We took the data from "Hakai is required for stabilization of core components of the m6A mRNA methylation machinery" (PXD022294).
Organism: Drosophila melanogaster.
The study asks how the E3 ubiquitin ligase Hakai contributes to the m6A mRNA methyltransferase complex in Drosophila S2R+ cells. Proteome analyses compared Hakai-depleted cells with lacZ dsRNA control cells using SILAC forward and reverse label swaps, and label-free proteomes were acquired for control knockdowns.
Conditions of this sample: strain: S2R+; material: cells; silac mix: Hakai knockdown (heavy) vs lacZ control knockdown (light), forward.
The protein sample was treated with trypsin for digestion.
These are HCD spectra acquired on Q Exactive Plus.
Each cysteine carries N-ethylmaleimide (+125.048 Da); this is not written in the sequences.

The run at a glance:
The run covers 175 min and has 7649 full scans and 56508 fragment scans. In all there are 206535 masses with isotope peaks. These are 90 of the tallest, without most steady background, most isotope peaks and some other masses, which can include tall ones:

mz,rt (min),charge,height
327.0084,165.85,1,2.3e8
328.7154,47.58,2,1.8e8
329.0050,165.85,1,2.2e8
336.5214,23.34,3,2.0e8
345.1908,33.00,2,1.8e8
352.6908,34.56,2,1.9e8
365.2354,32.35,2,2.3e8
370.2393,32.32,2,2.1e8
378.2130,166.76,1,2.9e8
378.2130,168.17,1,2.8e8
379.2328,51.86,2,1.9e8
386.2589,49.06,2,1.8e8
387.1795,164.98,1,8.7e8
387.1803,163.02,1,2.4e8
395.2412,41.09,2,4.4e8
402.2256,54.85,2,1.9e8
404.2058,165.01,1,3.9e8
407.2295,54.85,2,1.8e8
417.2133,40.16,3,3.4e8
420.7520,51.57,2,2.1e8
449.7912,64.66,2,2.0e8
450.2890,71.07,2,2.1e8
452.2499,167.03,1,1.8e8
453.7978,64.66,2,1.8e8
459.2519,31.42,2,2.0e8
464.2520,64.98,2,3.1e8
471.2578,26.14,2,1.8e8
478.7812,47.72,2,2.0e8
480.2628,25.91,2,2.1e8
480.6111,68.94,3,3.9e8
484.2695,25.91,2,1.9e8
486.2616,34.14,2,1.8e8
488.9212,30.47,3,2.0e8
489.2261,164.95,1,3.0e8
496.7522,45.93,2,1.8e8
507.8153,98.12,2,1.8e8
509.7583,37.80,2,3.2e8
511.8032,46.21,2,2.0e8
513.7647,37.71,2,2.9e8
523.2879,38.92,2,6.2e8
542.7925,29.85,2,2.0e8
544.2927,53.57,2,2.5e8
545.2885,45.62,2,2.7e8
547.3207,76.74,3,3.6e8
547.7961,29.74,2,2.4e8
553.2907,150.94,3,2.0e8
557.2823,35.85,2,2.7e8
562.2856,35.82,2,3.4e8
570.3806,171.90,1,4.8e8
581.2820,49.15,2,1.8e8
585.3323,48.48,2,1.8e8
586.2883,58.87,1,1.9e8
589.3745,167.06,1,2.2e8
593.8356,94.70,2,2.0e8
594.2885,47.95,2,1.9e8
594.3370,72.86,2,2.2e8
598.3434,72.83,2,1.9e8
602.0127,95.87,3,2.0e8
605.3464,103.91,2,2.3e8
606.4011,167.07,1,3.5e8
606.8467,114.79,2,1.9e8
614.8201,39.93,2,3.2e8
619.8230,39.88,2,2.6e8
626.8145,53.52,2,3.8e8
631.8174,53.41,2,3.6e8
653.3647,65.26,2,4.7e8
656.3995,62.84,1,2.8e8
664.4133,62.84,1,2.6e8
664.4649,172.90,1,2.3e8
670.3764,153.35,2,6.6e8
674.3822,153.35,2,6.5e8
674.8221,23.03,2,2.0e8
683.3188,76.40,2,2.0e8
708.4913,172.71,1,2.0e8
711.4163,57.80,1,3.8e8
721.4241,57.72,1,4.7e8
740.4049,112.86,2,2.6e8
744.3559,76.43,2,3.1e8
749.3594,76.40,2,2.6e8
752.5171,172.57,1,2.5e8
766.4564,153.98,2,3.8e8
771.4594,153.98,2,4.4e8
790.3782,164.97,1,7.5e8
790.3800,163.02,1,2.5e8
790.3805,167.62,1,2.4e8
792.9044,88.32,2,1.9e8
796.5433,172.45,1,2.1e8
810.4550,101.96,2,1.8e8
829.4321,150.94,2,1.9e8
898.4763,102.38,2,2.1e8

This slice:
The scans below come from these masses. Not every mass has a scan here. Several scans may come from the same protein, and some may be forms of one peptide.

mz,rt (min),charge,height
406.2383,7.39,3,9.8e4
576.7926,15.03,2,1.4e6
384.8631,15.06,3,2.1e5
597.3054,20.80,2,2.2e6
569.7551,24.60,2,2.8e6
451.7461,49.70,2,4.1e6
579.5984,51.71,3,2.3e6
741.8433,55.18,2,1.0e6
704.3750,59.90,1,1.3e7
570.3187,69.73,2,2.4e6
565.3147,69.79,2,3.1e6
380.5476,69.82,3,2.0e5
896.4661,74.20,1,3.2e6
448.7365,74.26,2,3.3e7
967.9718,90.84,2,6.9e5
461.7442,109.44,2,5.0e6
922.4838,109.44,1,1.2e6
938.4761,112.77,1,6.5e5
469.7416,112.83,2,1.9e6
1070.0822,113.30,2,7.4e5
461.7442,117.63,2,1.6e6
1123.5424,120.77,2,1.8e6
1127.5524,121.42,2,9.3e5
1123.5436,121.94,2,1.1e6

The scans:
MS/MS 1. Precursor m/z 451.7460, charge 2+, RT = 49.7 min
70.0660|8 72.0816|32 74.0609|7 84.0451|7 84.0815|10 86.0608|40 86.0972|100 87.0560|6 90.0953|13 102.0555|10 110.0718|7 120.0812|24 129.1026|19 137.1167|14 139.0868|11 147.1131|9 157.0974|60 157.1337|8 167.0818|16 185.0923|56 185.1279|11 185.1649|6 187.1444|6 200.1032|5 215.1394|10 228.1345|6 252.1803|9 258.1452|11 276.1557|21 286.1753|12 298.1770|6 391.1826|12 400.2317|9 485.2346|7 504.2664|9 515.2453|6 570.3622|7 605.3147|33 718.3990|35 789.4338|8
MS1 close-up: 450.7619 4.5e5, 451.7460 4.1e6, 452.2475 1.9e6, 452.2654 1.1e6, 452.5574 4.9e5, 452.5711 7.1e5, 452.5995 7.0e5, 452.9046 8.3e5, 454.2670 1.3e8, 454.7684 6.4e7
Rank 1: SPLTLEDK
Match probability: 80%
Next best: SPLTLDEK (confidence 20%)
The order of two neighbouring residues is in doubt.
Protein: Glycerate kinase (Glyctk, Q9VQC4), if the peptide is right
Assigned peaks (top candidate): 147.11 y1 +K; 391.18 y3 +ED; 504.27 y4 +L; 605.31 y5 +T; 718.40 y6 +L; 185.09 b2 +SP; 298.18 b3 +L; 129.10 y1-18; 167.08 b2-18; 157.10 a2; 187.14 internal-LT-28; 215.14 internal-LT; 70.07 immonium P; 74.06 immonium T; 84.05 immonium E-18; 84.08 immonium K-17; 86.10 immonium L/I; 102.06 immonium E

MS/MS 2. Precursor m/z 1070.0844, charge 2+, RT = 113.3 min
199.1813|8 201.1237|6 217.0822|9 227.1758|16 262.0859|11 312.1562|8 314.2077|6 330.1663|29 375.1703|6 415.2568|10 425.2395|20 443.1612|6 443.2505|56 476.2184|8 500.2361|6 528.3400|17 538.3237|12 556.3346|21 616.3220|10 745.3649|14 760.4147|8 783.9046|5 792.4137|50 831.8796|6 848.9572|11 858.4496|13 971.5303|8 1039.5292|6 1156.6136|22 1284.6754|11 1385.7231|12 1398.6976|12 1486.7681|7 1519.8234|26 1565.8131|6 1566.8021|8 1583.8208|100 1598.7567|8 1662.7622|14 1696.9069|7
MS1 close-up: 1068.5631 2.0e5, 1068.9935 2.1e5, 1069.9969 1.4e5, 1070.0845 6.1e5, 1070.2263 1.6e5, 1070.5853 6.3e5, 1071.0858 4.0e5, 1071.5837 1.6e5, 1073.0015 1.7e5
Rank 1: ILSELPTTQGQLLENM[Oxidation]SLK[Label:13C(6)15N(2)]
Match probability: 99%
Protein: Integrator complex subunit 10 (IntS10, Q9VZM7)
Assigned peaks: 616.32 y5; 745.36 y6 +E; 858.45 y7 +L; 971.53 y8 +L; 1156.61 y10 +GQ; 1284.68 y11 +Q; 1385.72 y12 +T; 1486.77 y13 +T; 1583.82 y14 +P; 792.41 y14^2; 1696.91 y15 +L; 848.96 y15^2; 227.18 b2 +IL; 314.21 b3 +S; 443.25 b4 +E; 556.33 b5 +L; 1519.82 y14-64; 1565.81 y14-18; 1566.80 y14-17; 760.41 y14-64^2; 783.90 y14-17^2; 425.24 b4-18; 538.32 b5-18; 199.18 a2; 415.26 a4; 528.34 a5; 201.12 internal-LS; 217.08 internal-SE; 262.09 internal-NM[Oxidation]; 312.16 internal-LSE-18; 330.17 internal-LSE

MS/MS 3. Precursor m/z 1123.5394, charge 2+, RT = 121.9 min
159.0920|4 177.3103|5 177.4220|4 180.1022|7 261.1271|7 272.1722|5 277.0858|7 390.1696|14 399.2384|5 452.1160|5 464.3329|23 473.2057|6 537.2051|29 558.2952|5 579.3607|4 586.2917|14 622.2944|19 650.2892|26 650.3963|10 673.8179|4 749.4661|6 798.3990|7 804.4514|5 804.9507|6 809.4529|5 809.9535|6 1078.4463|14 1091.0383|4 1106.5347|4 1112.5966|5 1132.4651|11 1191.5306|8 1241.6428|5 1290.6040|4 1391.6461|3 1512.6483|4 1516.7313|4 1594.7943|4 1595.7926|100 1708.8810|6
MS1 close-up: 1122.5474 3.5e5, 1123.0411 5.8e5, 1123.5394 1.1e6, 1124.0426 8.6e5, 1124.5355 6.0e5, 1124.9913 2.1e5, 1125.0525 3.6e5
Rank 1: LVWLDNNTVISTGQDCNTK
Match probability: 90%
Protein: Actin-interacting protein 1 (flr, Q9VU68)
Assigned peaks: 1078.45 y9; 1191.53 y10 +I; 1290.60 y11 +V; 1391.65 y12 +T; 399.24 b3 +LVW; 159.09 immonium W

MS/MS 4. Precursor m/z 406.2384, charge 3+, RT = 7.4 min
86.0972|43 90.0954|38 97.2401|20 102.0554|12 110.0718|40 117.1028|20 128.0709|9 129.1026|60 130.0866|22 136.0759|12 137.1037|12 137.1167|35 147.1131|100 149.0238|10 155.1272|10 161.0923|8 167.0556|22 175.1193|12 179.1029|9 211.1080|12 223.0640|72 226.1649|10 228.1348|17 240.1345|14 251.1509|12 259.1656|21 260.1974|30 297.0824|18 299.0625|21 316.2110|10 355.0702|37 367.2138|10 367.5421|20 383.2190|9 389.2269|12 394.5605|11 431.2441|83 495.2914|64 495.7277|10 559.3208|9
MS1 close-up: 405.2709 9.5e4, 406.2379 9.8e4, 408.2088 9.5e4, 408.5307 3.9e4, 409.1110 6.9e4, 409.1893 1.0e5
Rank 1: unidentified

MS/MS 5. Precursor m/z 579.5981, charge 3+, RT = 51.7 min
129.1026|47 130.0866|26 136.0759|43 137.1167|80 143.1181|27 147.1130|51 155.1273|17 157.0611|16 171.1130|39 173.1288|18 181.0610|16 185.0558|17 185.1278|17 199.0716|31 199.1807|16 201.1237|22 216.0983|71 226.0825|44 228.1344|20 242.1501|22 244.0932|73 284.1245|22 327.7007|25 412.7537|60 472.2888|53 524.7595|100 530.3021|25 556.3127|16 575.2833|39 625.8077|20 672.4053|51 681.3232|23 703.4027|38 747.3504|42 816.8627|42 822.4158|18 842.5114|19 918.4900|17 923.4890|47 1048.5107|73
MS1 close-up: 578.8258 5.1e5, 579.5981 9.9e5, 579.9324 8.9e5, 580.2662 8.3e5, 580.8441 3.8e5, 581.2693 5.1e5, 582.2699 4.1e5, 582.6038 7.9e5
Rank 1: NENETTPEHEFYVK
Match probability: 99%
Protein: Integrator complex subunit 10 (IntS10, Q9VZM7)
Assigned peaks: 147.11 y1 +K; 556.31 y4 +FYV; 822.42 y6 +HE; 1048.51 y8 +PE; 524.76 y8^2; 575.28 y9^2 +T; 625.81 y10^2 +T; 747.35 y12^2 +NE; 244.09 b2 +NE; 129.10 y1-18; 130.09 y1-17; 681.32 y11-18^2; 226.08 b2-18; 216.10 a2; 136.08 immonium Y

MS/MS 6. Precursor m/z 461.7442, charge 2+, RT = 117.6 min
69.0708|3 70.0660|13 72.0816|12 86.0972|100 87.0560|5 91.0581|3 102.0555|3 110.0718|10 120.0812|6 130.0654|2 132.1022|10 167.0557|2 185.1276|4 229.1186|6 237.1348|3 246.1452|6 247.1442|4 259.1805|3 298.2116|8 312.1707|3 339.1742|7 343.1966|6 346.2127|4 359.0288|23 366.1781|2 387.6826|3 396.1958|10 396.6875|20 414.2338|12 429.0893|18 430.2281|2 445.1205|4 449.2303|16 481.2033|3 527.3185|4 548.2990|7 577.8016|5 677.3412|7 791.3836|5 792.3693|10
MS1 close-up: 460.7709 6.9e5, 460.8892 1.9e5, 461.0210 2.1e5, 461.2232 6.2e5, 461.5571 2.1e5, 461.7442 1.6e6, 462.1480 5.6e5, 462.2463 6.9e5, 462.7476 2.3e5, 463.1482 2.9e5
Rank 1: [Delta:H(2)C(2)]-VWHVENI
Match probability: 85%
Next best: something else (confidence 15%)
Protein: Actin-interacting protein 1 (flr, Q9VU68)
Assigned peaks: 132.10 y1 +I; 246.15 y2 +N; 312.17 b2 +[Delta:H(2)C(2)]-VW; 449.23 b3 +H; 548.30 b4 +V; 677.34 b5 +E; 339.17 b5^2; 791.38 b6 +N; 396.20 b6^2; 229.12 y2-17; 387.68 b6-17^2; 237.13 internal-HV; 366.18 internal-HVE; 72.08 immonium V; 86.10 immonium L/I; 87.06 immonium N; 102.06 immonium E; 110.07 immonium H

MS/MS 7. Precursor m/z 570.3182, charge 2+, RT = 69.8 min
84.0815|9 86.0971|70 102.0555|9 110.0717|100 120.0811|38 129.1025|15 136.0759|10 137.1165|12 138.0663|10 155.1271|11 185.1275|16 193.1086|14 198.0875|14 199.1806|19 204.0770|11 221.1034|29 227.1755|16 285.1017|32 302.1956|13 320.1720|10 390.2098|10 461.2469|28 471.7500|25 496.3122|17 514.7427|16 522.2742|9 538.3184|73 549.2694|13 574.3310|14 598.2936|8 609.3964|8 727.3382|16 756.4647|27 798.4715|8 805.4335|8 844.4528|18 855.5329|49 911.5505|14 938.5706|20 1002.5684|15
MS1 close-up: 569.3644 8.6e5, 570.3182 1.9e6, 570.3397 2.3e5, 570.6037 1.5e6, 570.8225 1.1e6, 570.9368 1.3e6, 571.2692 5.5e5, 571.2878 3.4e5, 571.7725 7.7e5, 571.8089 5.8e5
Rank 1: HM[Oxidation]VFLPLTR[Label:13C(6)15N(4)]
Match probability: 99%
Protein: Integrator complex subunit 10 (IntS10, Q9VZM7)
Assigned peaks: 185.13 y1 +R[Label:13C(6)15N(4)]; 496.31 y4 +PLT; 609.40 y5 +L; 756.46 y6 +F; 855.53 y7 +V; 1002.57 y8 +M[Oxidation]; 285.10 b2 +HM[Oxidation]; 938.57 y8-64; 221.10 b2-64; 320.17 b3-64; 538.32 p-64^2; 86.10 immonium L/I; 110.07 immonium H; 120.08 immonium F

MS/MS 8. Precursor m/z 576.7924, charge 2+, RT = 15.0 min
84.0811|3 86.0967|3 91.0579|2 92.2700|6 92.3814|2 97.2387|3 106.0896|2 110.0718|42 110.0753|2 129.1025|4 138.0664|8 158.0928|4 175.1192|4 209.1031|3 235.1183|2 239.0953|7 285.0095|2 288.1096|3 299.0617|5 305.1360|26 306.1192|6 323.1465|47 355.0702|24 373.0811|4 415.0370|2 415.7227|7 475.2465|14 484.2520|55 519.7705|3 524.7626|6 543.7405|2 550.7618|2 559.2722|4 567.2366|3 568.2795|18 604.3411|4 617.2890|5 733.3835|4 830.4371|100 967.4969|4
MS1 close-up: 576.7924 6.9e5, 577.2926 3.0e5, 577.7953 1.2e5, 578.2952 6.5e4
Rank 1: NAHPQ[Deamidated]SQITR
Match probability: 95%
Protein: Actin-interacting protein 1 (flr, Q9VU68)
Assigned peaks: 175.12 y1 +R; 604.34 y5; 733.38 y6 +Q[Deamidated]; 830.44 y7 +P; 415.72 y7^2; 967.50 y8 +H; 484.25 y8^2; 519.77 y9^2 +A; 323.15 b3 +NAH; 475.25 y8-18^2; 305.14 b3-18; 306.12 b3-17; 158.09 a2; 568.28 p-17^2; 209.10 internal-AH; 235.12 internal-HP; 86.10 immonium L/I; 110.07 immonium H

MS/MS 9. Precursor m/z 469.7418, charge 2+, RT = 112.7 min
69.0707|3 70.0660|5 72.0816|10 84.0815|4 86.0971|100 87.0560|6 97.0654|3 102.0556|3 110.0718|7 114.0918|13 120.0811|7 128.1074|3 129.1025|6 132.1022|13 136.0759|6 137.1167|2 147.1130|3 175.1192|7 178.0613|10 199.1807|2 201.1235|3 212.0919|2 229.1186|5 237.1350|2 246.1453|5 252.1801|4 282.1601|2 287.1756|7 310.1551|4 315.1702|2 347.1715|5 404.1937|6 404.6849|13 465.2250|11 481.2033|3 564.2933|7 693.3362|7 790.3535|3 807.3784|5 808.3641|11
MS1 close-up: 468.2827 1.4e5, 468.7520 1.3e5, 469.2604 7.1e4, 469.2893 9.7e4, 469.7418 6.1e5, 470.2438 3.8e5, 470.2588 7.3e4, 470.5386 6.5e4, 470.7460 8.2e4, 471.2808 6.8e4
Against scan 6, the neutral mass is about 16.00 Da heavier. Shared peaks include that scan's y1 and y2. Shifted by that mass, divided by the ion's charge: scan 6's b3 to 465.23, b4 to 564.29, b5 to 693.34, b5^2 to 347.17, b6 to 807.38.
Rank 1: [Acetyl]-VWHVENI
Match probability: 85%
Next best: something else (confidence 15%)
Protein: Actin-interacting protein 1 (flr, Q9VU68)
Assigned peaks: 132.10 y1 +I; 246.15 y2 +N; 465.23 b3 +[Acetyl]-VWH; 564.29 b4 +V; 693.34 b5 +E; 347.17 b5^2; 807.38 b6 +N; 404.19 b6^2; 229.12 y2-17; 310.16 b2-18; 790.35 b6-17; 114.09 a1; 237.14 internal-HV; 72.08 immonium V; 86.10 immonium L/I; 87.06 immonium N; 102.06 immonium E; 110.07 immonium H

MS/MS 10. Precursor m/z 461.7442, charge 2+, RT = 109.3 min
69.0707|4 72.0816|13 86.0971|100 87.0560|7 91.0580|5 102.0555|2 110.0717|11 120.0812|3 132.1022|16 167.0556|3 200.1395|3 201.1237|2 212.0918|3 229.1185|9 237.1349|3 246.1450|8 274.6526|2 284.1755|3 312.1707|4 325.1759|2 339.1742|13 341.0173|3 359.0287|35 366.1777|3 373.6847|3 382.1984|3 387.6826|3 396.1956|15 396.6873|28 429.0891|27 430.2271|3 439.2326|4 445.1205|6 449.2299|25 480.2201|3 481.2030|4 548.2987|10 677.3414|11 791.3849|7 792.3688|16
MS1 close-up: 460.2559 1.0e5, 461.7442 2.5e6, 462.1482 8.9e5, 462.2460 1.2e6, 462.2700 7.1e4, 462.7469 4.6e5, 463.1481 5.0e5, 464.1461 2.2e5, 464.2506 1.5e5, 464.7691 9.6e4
Same precursor as scan 6, but 8 min earlier. Recurring here: scan 6's b3, b4, b5, b5^2, b6, b6^2, y1 and y2.
Rank 1: [Delta:H(2)C(2)]-VWHVENI
Match probability: 85%
Next best: something else (confidence 15%)
Protein: Actin-interacting protein 1 (flr, Q9VU68)
Assigned peaks: 132.10 y1 +I; 246.15 y2 +N; 312.17 b2 +[Delta:H(2)C(2)]-VW; 449.23 b3 +H; 548.30 b4 +V; 274.65 b4^2; 677.34 b5 +E; 339.17 b5^2; 791.38 b6 +N; 396.20 b6^2; 229.12 y2-17; 387.68 b6-17^2; 284.18 a2; 237.13 internal-HV; 366.18 internal-HVE; 480.22 internal-HVEN; 72.08 immonium V; 86.10 immonium L/I; 87.06 immonium N; 102.06 immonium E; 110.07 immonium H

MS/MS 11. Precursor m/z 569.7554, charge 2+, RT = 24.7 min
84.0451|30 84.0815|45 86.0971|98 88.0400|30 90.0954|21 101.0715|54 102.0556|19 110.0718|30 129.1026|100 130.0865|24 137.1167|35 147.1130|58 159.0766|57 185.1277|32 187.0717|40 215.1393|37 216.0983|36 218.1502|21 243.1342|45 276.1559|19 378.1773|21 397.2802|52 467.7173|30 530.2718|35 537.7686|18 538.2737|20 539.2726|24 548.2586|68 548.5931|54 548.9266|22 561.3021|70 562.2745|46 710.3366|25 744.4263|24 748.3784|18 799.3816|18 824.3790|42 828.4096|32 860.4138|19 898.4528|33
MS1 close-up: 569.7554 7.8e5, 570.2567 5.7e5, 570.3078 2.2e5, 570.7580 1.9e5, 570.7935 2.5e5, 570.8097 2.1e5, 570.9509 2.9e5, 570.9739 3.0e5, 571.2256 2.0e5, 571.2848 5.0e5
Rank 1: DAQNYEEAAK
Match probability: 99%
Protein: Integrator complex subunit 10 (IntS10, Q9VZM7)
Assigned peaks: 147.11 y1 +K; 218.15 y2 +A; 710.34 y6; 824.38 y7 +N; 187.07 b2 +DA; 129.10 y1-18; 130.09 y1-17; 467.72 y8-18^2; 88.04 a1; 159.08 a2; 84.05 immonium E-18; 84.08 immonium K-17; 101.07 immonium Q; 102.06 immonium E

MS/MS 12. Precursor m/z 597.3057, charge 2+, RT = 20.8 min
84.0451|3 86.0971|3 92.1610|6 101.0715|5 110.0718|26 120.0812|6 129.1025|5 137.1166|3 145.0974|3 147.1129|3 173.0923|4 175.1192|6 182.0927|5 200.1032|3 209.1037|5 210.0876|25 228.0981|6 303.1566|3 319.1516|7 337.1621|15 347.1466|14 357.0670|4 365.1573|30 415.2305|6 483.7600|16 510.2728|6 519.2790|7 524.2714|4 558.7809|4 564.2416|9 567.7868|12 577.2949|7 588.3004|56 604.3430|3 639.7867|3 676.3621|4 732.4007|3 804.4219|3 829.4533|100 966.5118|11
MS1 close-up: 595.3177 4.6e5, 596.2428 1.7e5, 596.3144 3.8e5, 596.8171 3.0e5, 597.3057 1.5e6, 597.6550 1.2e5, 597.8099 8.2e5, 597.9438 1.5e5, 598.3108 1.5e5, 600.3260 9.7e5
Rank 1: [Acetyl]-NAHPQSQITR
Match probability: 75%
Next best: something else (confidence 25%)
Protein: Actin-interacting protein 1 (flr, Q9VU68), if the peptide is right
Assigned peaks: 175.12 y1 +R; 604.34 y5; 732.40 y6 +Q; 829.45 y7 +P; 415.23 y7^2; 966.51 y8 +H; 483.76 y8^2; 519.28 y9^2 +A; 228.10 b2 +[Acetyl]-NA; 365.16 b3 +H; 510.27 y9-18^2; 210.09 b2-18; 347.15 b3-18; 200.10 a2; 337.16 a3; 588.30 p-18^2; 209.10 internal-AH; 84.05 immonium Q-17; 86.10 immonium L/I; 101.07 immonium Q; 110.07 immonium H

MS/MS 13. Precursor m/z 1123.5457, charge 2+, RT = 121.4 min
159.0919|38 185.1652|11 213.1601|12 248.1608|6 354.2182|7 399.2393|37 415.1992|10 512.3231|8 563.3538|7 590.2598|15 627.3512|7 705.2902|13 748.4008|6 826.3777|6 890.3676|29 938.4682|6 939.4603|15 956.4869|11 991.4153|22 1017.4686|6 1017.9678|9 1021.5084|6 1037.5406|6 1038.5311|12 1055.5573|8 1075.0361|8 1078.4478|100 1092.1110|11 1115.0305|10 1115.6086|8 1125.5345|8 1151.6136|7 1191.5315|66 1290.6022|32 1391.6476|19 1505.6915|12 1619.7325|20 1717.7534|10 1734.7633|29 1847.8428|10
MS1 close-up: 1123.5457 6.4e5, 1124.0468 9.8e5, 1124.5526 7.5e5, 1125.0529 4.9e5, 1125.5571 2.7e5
Same precursor as scan 3. Recurring here: that scan's b3, y9, y10, y11 and y12.
Rank 1: LVWLDNNTVISTGQDCNTK
Match probability: 99%
Protein: Actin-interacting protein 1 (flr, Q9VU68)
Assigned peaks: 248.16 y2 +TK; 590.26 y4 +CN; 705.29 y5 +D; 890.37 y7 +GQ; 991.42 y8 +T; 1078.45 y9 +S; 1191.53 y10 +I; 1290.60 y11 +V; 1391.65 y12 +T; 1505.69 y13 +N; 1619.73 y14 +N; 1734.76 y15 +D; 1847.84 y16 +L; 1017.47 y17^2 +W; 213.16 b2 +LV; 399.24 b3 +W; 512.32 b4 +L; 627.35 b5 +D; 956.49 b8 +NNT; 1055.56 b9 +V; 938.47 b8-18; 939.46 b8-17; 1037.54 b9-18; 1038.53 b9-17; 1151.61 b10-17; 185.17 a2; 1115.03 p-17^2; 415.20 internal-WLD; 159.09 immonium W; 1017.97 y17^2+i

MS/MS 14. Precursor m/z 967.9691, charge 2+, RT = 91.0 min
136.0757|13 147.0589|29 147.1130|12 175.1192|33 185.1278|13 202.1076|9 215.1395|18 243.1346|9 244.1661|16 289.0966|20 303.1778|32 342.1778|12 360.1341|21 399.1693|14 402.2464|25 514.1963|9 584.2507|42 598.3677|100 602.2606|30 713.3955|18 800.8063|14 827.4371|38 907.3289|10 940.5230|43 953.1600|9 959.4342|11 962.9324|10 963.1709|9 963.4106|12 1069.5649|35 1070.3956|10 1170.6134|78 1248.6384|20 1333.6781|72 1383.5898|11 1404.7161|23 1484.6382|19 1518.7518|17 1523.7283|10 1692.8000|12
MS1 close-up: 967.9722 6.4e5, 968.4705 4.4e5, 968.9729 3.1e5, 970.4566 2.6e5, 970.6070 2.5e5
Rank 1: not identified

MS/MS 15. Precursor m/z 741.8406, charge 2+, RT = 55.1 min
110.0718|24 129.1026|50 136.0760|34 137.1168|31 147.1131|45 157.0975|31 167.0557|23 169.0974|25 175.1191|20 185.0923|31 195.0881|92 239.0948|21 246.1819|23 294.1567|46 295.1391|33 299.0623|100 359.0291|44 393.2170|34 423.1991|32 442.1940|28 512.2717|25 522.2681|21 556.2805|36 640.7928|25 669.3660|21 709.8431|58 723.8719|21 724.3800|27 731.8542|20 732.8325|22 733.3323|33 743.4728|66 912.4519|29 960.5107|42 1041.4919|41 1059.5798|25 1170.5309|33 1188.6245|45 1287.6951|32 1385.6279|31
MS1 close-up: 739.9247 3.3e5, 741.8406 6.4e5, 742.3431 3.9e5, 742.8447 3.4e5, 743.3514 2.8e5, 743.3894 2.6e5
Rank 1: PSQEENELYM[Oxidation]VK
Match probability: 90%
Protein: Integrator complex subunit 10 (IntS10, Q9VZM7)
Assigned peaks: 147.11 y1 +K; 246.18 y2 +V; 393.22 y3 +M[Oxidation]; 556.28 y4 +Y; 669.37 y5 +L; 912.45 y7 +NE; 1041.49 y8 +E; 1170.53 y9 +E; 1385.63 y11 +SQ; 185.09 b2 +PS; 442.19 b4 +QE; 129.10 y1-18; 640.79 y10-18^2; 295.14 b3-18; 157.10 a2; 709.84 p-64^2; 732.83 p-18^2; 733.33 p-17^2; 136.08 immonium Y

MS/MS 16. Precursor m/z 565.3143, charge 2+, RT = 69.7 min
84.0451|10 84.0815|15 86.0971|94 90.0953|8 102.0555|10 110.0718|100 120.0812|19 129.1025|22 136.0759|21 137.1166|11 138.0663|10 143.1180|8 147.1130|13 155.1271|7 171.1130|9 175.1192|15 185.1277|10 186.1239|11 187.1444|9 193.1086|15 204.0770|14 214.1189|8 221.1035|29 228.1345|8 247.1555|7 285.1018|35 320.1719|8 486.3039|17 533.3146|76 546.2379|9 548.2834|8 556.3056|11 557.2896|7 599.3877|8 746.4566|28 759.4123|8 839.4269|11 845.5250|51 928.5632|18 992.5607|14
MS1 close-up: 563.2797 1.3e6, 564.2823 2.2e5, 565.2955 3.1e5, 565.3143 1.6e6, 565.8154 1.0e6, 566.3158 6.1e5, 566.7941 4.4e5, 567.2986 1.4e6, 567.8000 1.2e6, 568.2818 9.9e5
Against scan 7, the neutral mass is about 10.01 Da lighter. The peaks in common include scan 7's b2. Moved by the same mass: scan 7's y1 to 175.12, y4 to 486.30, y5 to 599.39, y6 to 746.46, y7 to 845.53.
Rank 1: HM[Oxidation]VFLPLTR
Match probability: 99%
Protein: Integrator complex subunit 10 (IntS10, Q9VZM7)
Assigned peaks: 175.12 y1 +R; 486.30 y4 +PLT; 599.39 y5 +L; 746.46 y6 +F; 845.53 y7 +V; 992.56 y8 +M[Oxidation]; 285.10 b2 +HM[Oxidation]; 928.56 y8-64; 221.10 b2-64; 320.17 b3-64; 533.31 p-64^2; 556.31 p-18^2; 86.10 immonium L/I; 110.07 immonium H; 120.08 immonium F

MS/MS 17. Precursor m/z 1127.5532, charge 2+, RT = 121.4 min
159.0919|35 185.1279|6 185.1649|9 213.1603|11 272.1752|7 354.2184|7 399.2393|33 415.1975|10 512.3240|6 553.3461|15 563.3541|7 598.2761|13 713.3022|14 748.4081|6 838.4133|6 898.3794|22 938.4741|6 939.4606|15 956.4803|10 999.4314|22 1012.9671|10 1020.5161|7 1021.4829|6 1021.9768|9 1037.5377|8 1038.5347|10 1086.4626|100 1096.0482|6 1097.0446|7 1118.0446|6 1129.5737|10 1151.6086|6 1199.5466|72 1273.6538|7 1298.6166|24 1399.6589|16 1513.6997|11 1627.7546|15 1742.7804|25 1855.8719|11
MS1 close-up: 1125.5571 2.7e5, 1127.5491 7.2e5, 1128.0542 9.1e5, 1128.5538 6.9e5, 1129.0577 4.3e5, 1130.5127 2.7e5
Relative to scan 13, this peptide measures about 8.02 Da heavier. Shared peaks include scan 13's b2, b3, b4 and b8. Moved by the same mass: scan 13's y4 to 598.28, y5 to 713.30, y7 to 898.38, y8 to 999.43, y9 to 1086.46.
Rank 1: LVWLDNNTVISTGQDCNTK[Label:13C(6)15N(2)]
Match probability: 99%
Protein: Actin-interacting protein 1 (flr, Q9VU68)
Assigned peaks: 598.28 y4; 713.30 y5 +D; 898.38 y7 +GQ; 999.43 y8 +T; 1086.46 y9 +S; 1199.55 y10 +I; 1298.62 y11 +V; 1399.66 y12 +T; 1513.70 y13 +N; 1627.75 y14 +N; 1742.78 y15 +D; 1855.87 y16 +L; 1021.48 y17^2 +W; 213.16 b2 +LV; 399.24 b3 +W; 512.32 b4 +L; 956.48 b8; 1012.97 y17-17^2; 838.41 b7-17; 938.47 b8-18; 939.46 b8-17; 1037.54 b9-18; 1038.53 b9-17; 1151.61 b10-17; 185.16 a2; 415.20 internal-WLD; 159.09 immonium W; 1021.98 y17^2+i

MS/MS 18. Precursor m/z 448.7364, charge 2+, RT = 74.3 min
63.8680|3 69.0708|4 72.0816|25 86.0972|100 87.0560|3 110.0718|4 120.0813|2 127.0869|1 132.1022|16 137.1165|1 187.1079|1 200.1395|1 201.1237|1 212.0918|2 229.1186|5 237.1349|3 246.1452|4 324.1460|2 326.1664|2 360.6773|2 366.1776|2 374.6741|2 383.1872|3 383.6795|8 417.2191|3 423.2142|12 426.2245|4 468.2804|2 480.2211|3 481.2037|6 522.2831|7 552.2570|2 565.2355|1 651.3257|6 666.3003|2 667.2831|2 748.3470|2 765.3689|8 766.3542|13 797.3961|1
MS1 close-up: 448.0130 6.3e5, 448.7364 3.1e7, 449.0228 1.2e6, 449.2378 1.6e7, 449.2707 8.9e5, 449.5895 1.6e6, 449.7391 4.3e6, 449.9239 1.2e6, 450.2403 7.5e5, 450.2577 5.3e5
Relative to scan 6, the neutral mass is about 26.02 Da lighter. The peaks in common include scan 6's y1 and y2. Moved by the same mass, divided by the ion's charge: scan 6's b3 to 423.21, b4 to 522.28, b5 to 651.33, b5^2 to 326.17, b6 to 765.37.
Rank 1: VWHVENI
Match probability: 98%
Protein: Actin-interacting protein 1 (flr, Q9VU68)
Assigned peaks: 132.10 y1 +I; 246.15 y2 +N; 797.40 y6; 423.21 b3 +VWH; 522.28 b4 +V; 651.33 b5 +E; 326.17 b5^2; 765.37 b6 +N; 383.19 b6^2; 229.12 y2-17; 748.35 b6-17; 374.67 b6-17^2; 237.13 internal-HV; 324.15 internal-WH; 366.18 internal-HVE; 480.22 internal-HVEN; 552.26 internal-WHVE; 72.08 immonium V; 86.10 immonium L/I; 87.06 immonium N; 110.07 immonium H

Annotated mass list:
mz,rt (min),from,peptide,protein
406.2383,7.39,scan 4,unassigned,-
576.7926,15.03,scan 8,NAHPQ[Deamidated]SQITR,flr
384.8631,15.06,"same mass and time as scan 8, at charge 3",NAHPQ[Deamidated]SQITR,flr
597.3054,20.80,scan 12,[Acetyl]-NAHPQSQITR (uncertain),"flr, if the peptide is right"
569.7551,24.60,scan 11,DAQNYEEAAK,IntS10
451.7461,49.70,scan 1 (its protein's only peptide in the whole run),SPLTLEDK (uncertain),"Glyctk, if the peptide is right (rests on one peptide)"
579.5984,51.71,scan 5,NENETTPEHEFYVK,IntS10
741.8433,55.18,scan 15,PSQEENELYM[Oxidation]VK,IntS10
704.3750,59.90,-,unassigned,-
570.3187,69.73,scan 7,HM[Oxidation]VFLPLTR[Label:13C(6)15N(4)],IntS10
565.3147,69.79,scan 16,HM[Oxidation]VFLPLTR,IntS10
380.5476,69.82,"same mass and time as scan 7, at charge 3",HM[Oxidation]VFLPLTR[Label:13C(6)15N(4)],IntS10
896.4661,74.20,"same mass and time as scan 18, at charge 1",VWHVENI,flr
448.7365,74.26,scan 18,VWHVENI,flr
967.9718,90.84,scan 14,unassigned,-
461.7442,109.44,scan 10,[Delta:H(2)C(2)]-VWHVENI,flr
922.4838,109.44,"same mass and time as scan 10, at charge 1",[Delta:H(2)C(2)]-VWHVENI,flr
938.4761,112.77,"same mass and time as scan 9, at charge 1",[Acetyl]-VWHVENI,flr
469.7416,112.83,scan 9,[Acetyl]-VWHVENI,flr
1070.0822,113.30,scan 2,ILSELPTTQGQLLENM[Oxidation]SLK[Label:13C(6)15N(2)],IntS10
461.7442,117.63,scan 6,[Delta:H(2)C(2)]-VWHVENI,flr
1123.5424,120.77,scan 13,LVWLDNNTVISTGQDCNTK,flr
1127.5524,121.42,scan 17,LVWLDNNTVISTGQDCNTK[Label:13C(6)15N(2)],flr
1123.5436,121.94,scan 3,LVWLDNNTVISTGQDCNTK,flr

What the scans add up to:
- Scans 2, 5, 7, 11, 15 and 16: 5 peptides of Integrator complex subunit 10 (IntS10, Q9VZM7). These scans cover residues 2-13, 53-62, 91-104, 425-443 and 447-455 of its 631 residues.
- Scans 3, 6, 8, 9, 10, 13, 17 and 18: 3 peptides of Actin-interacting protein 1 (flr, Q9VU68). These scans cover residues 573-608 of its 608 residues. Scan 12 may belong here too.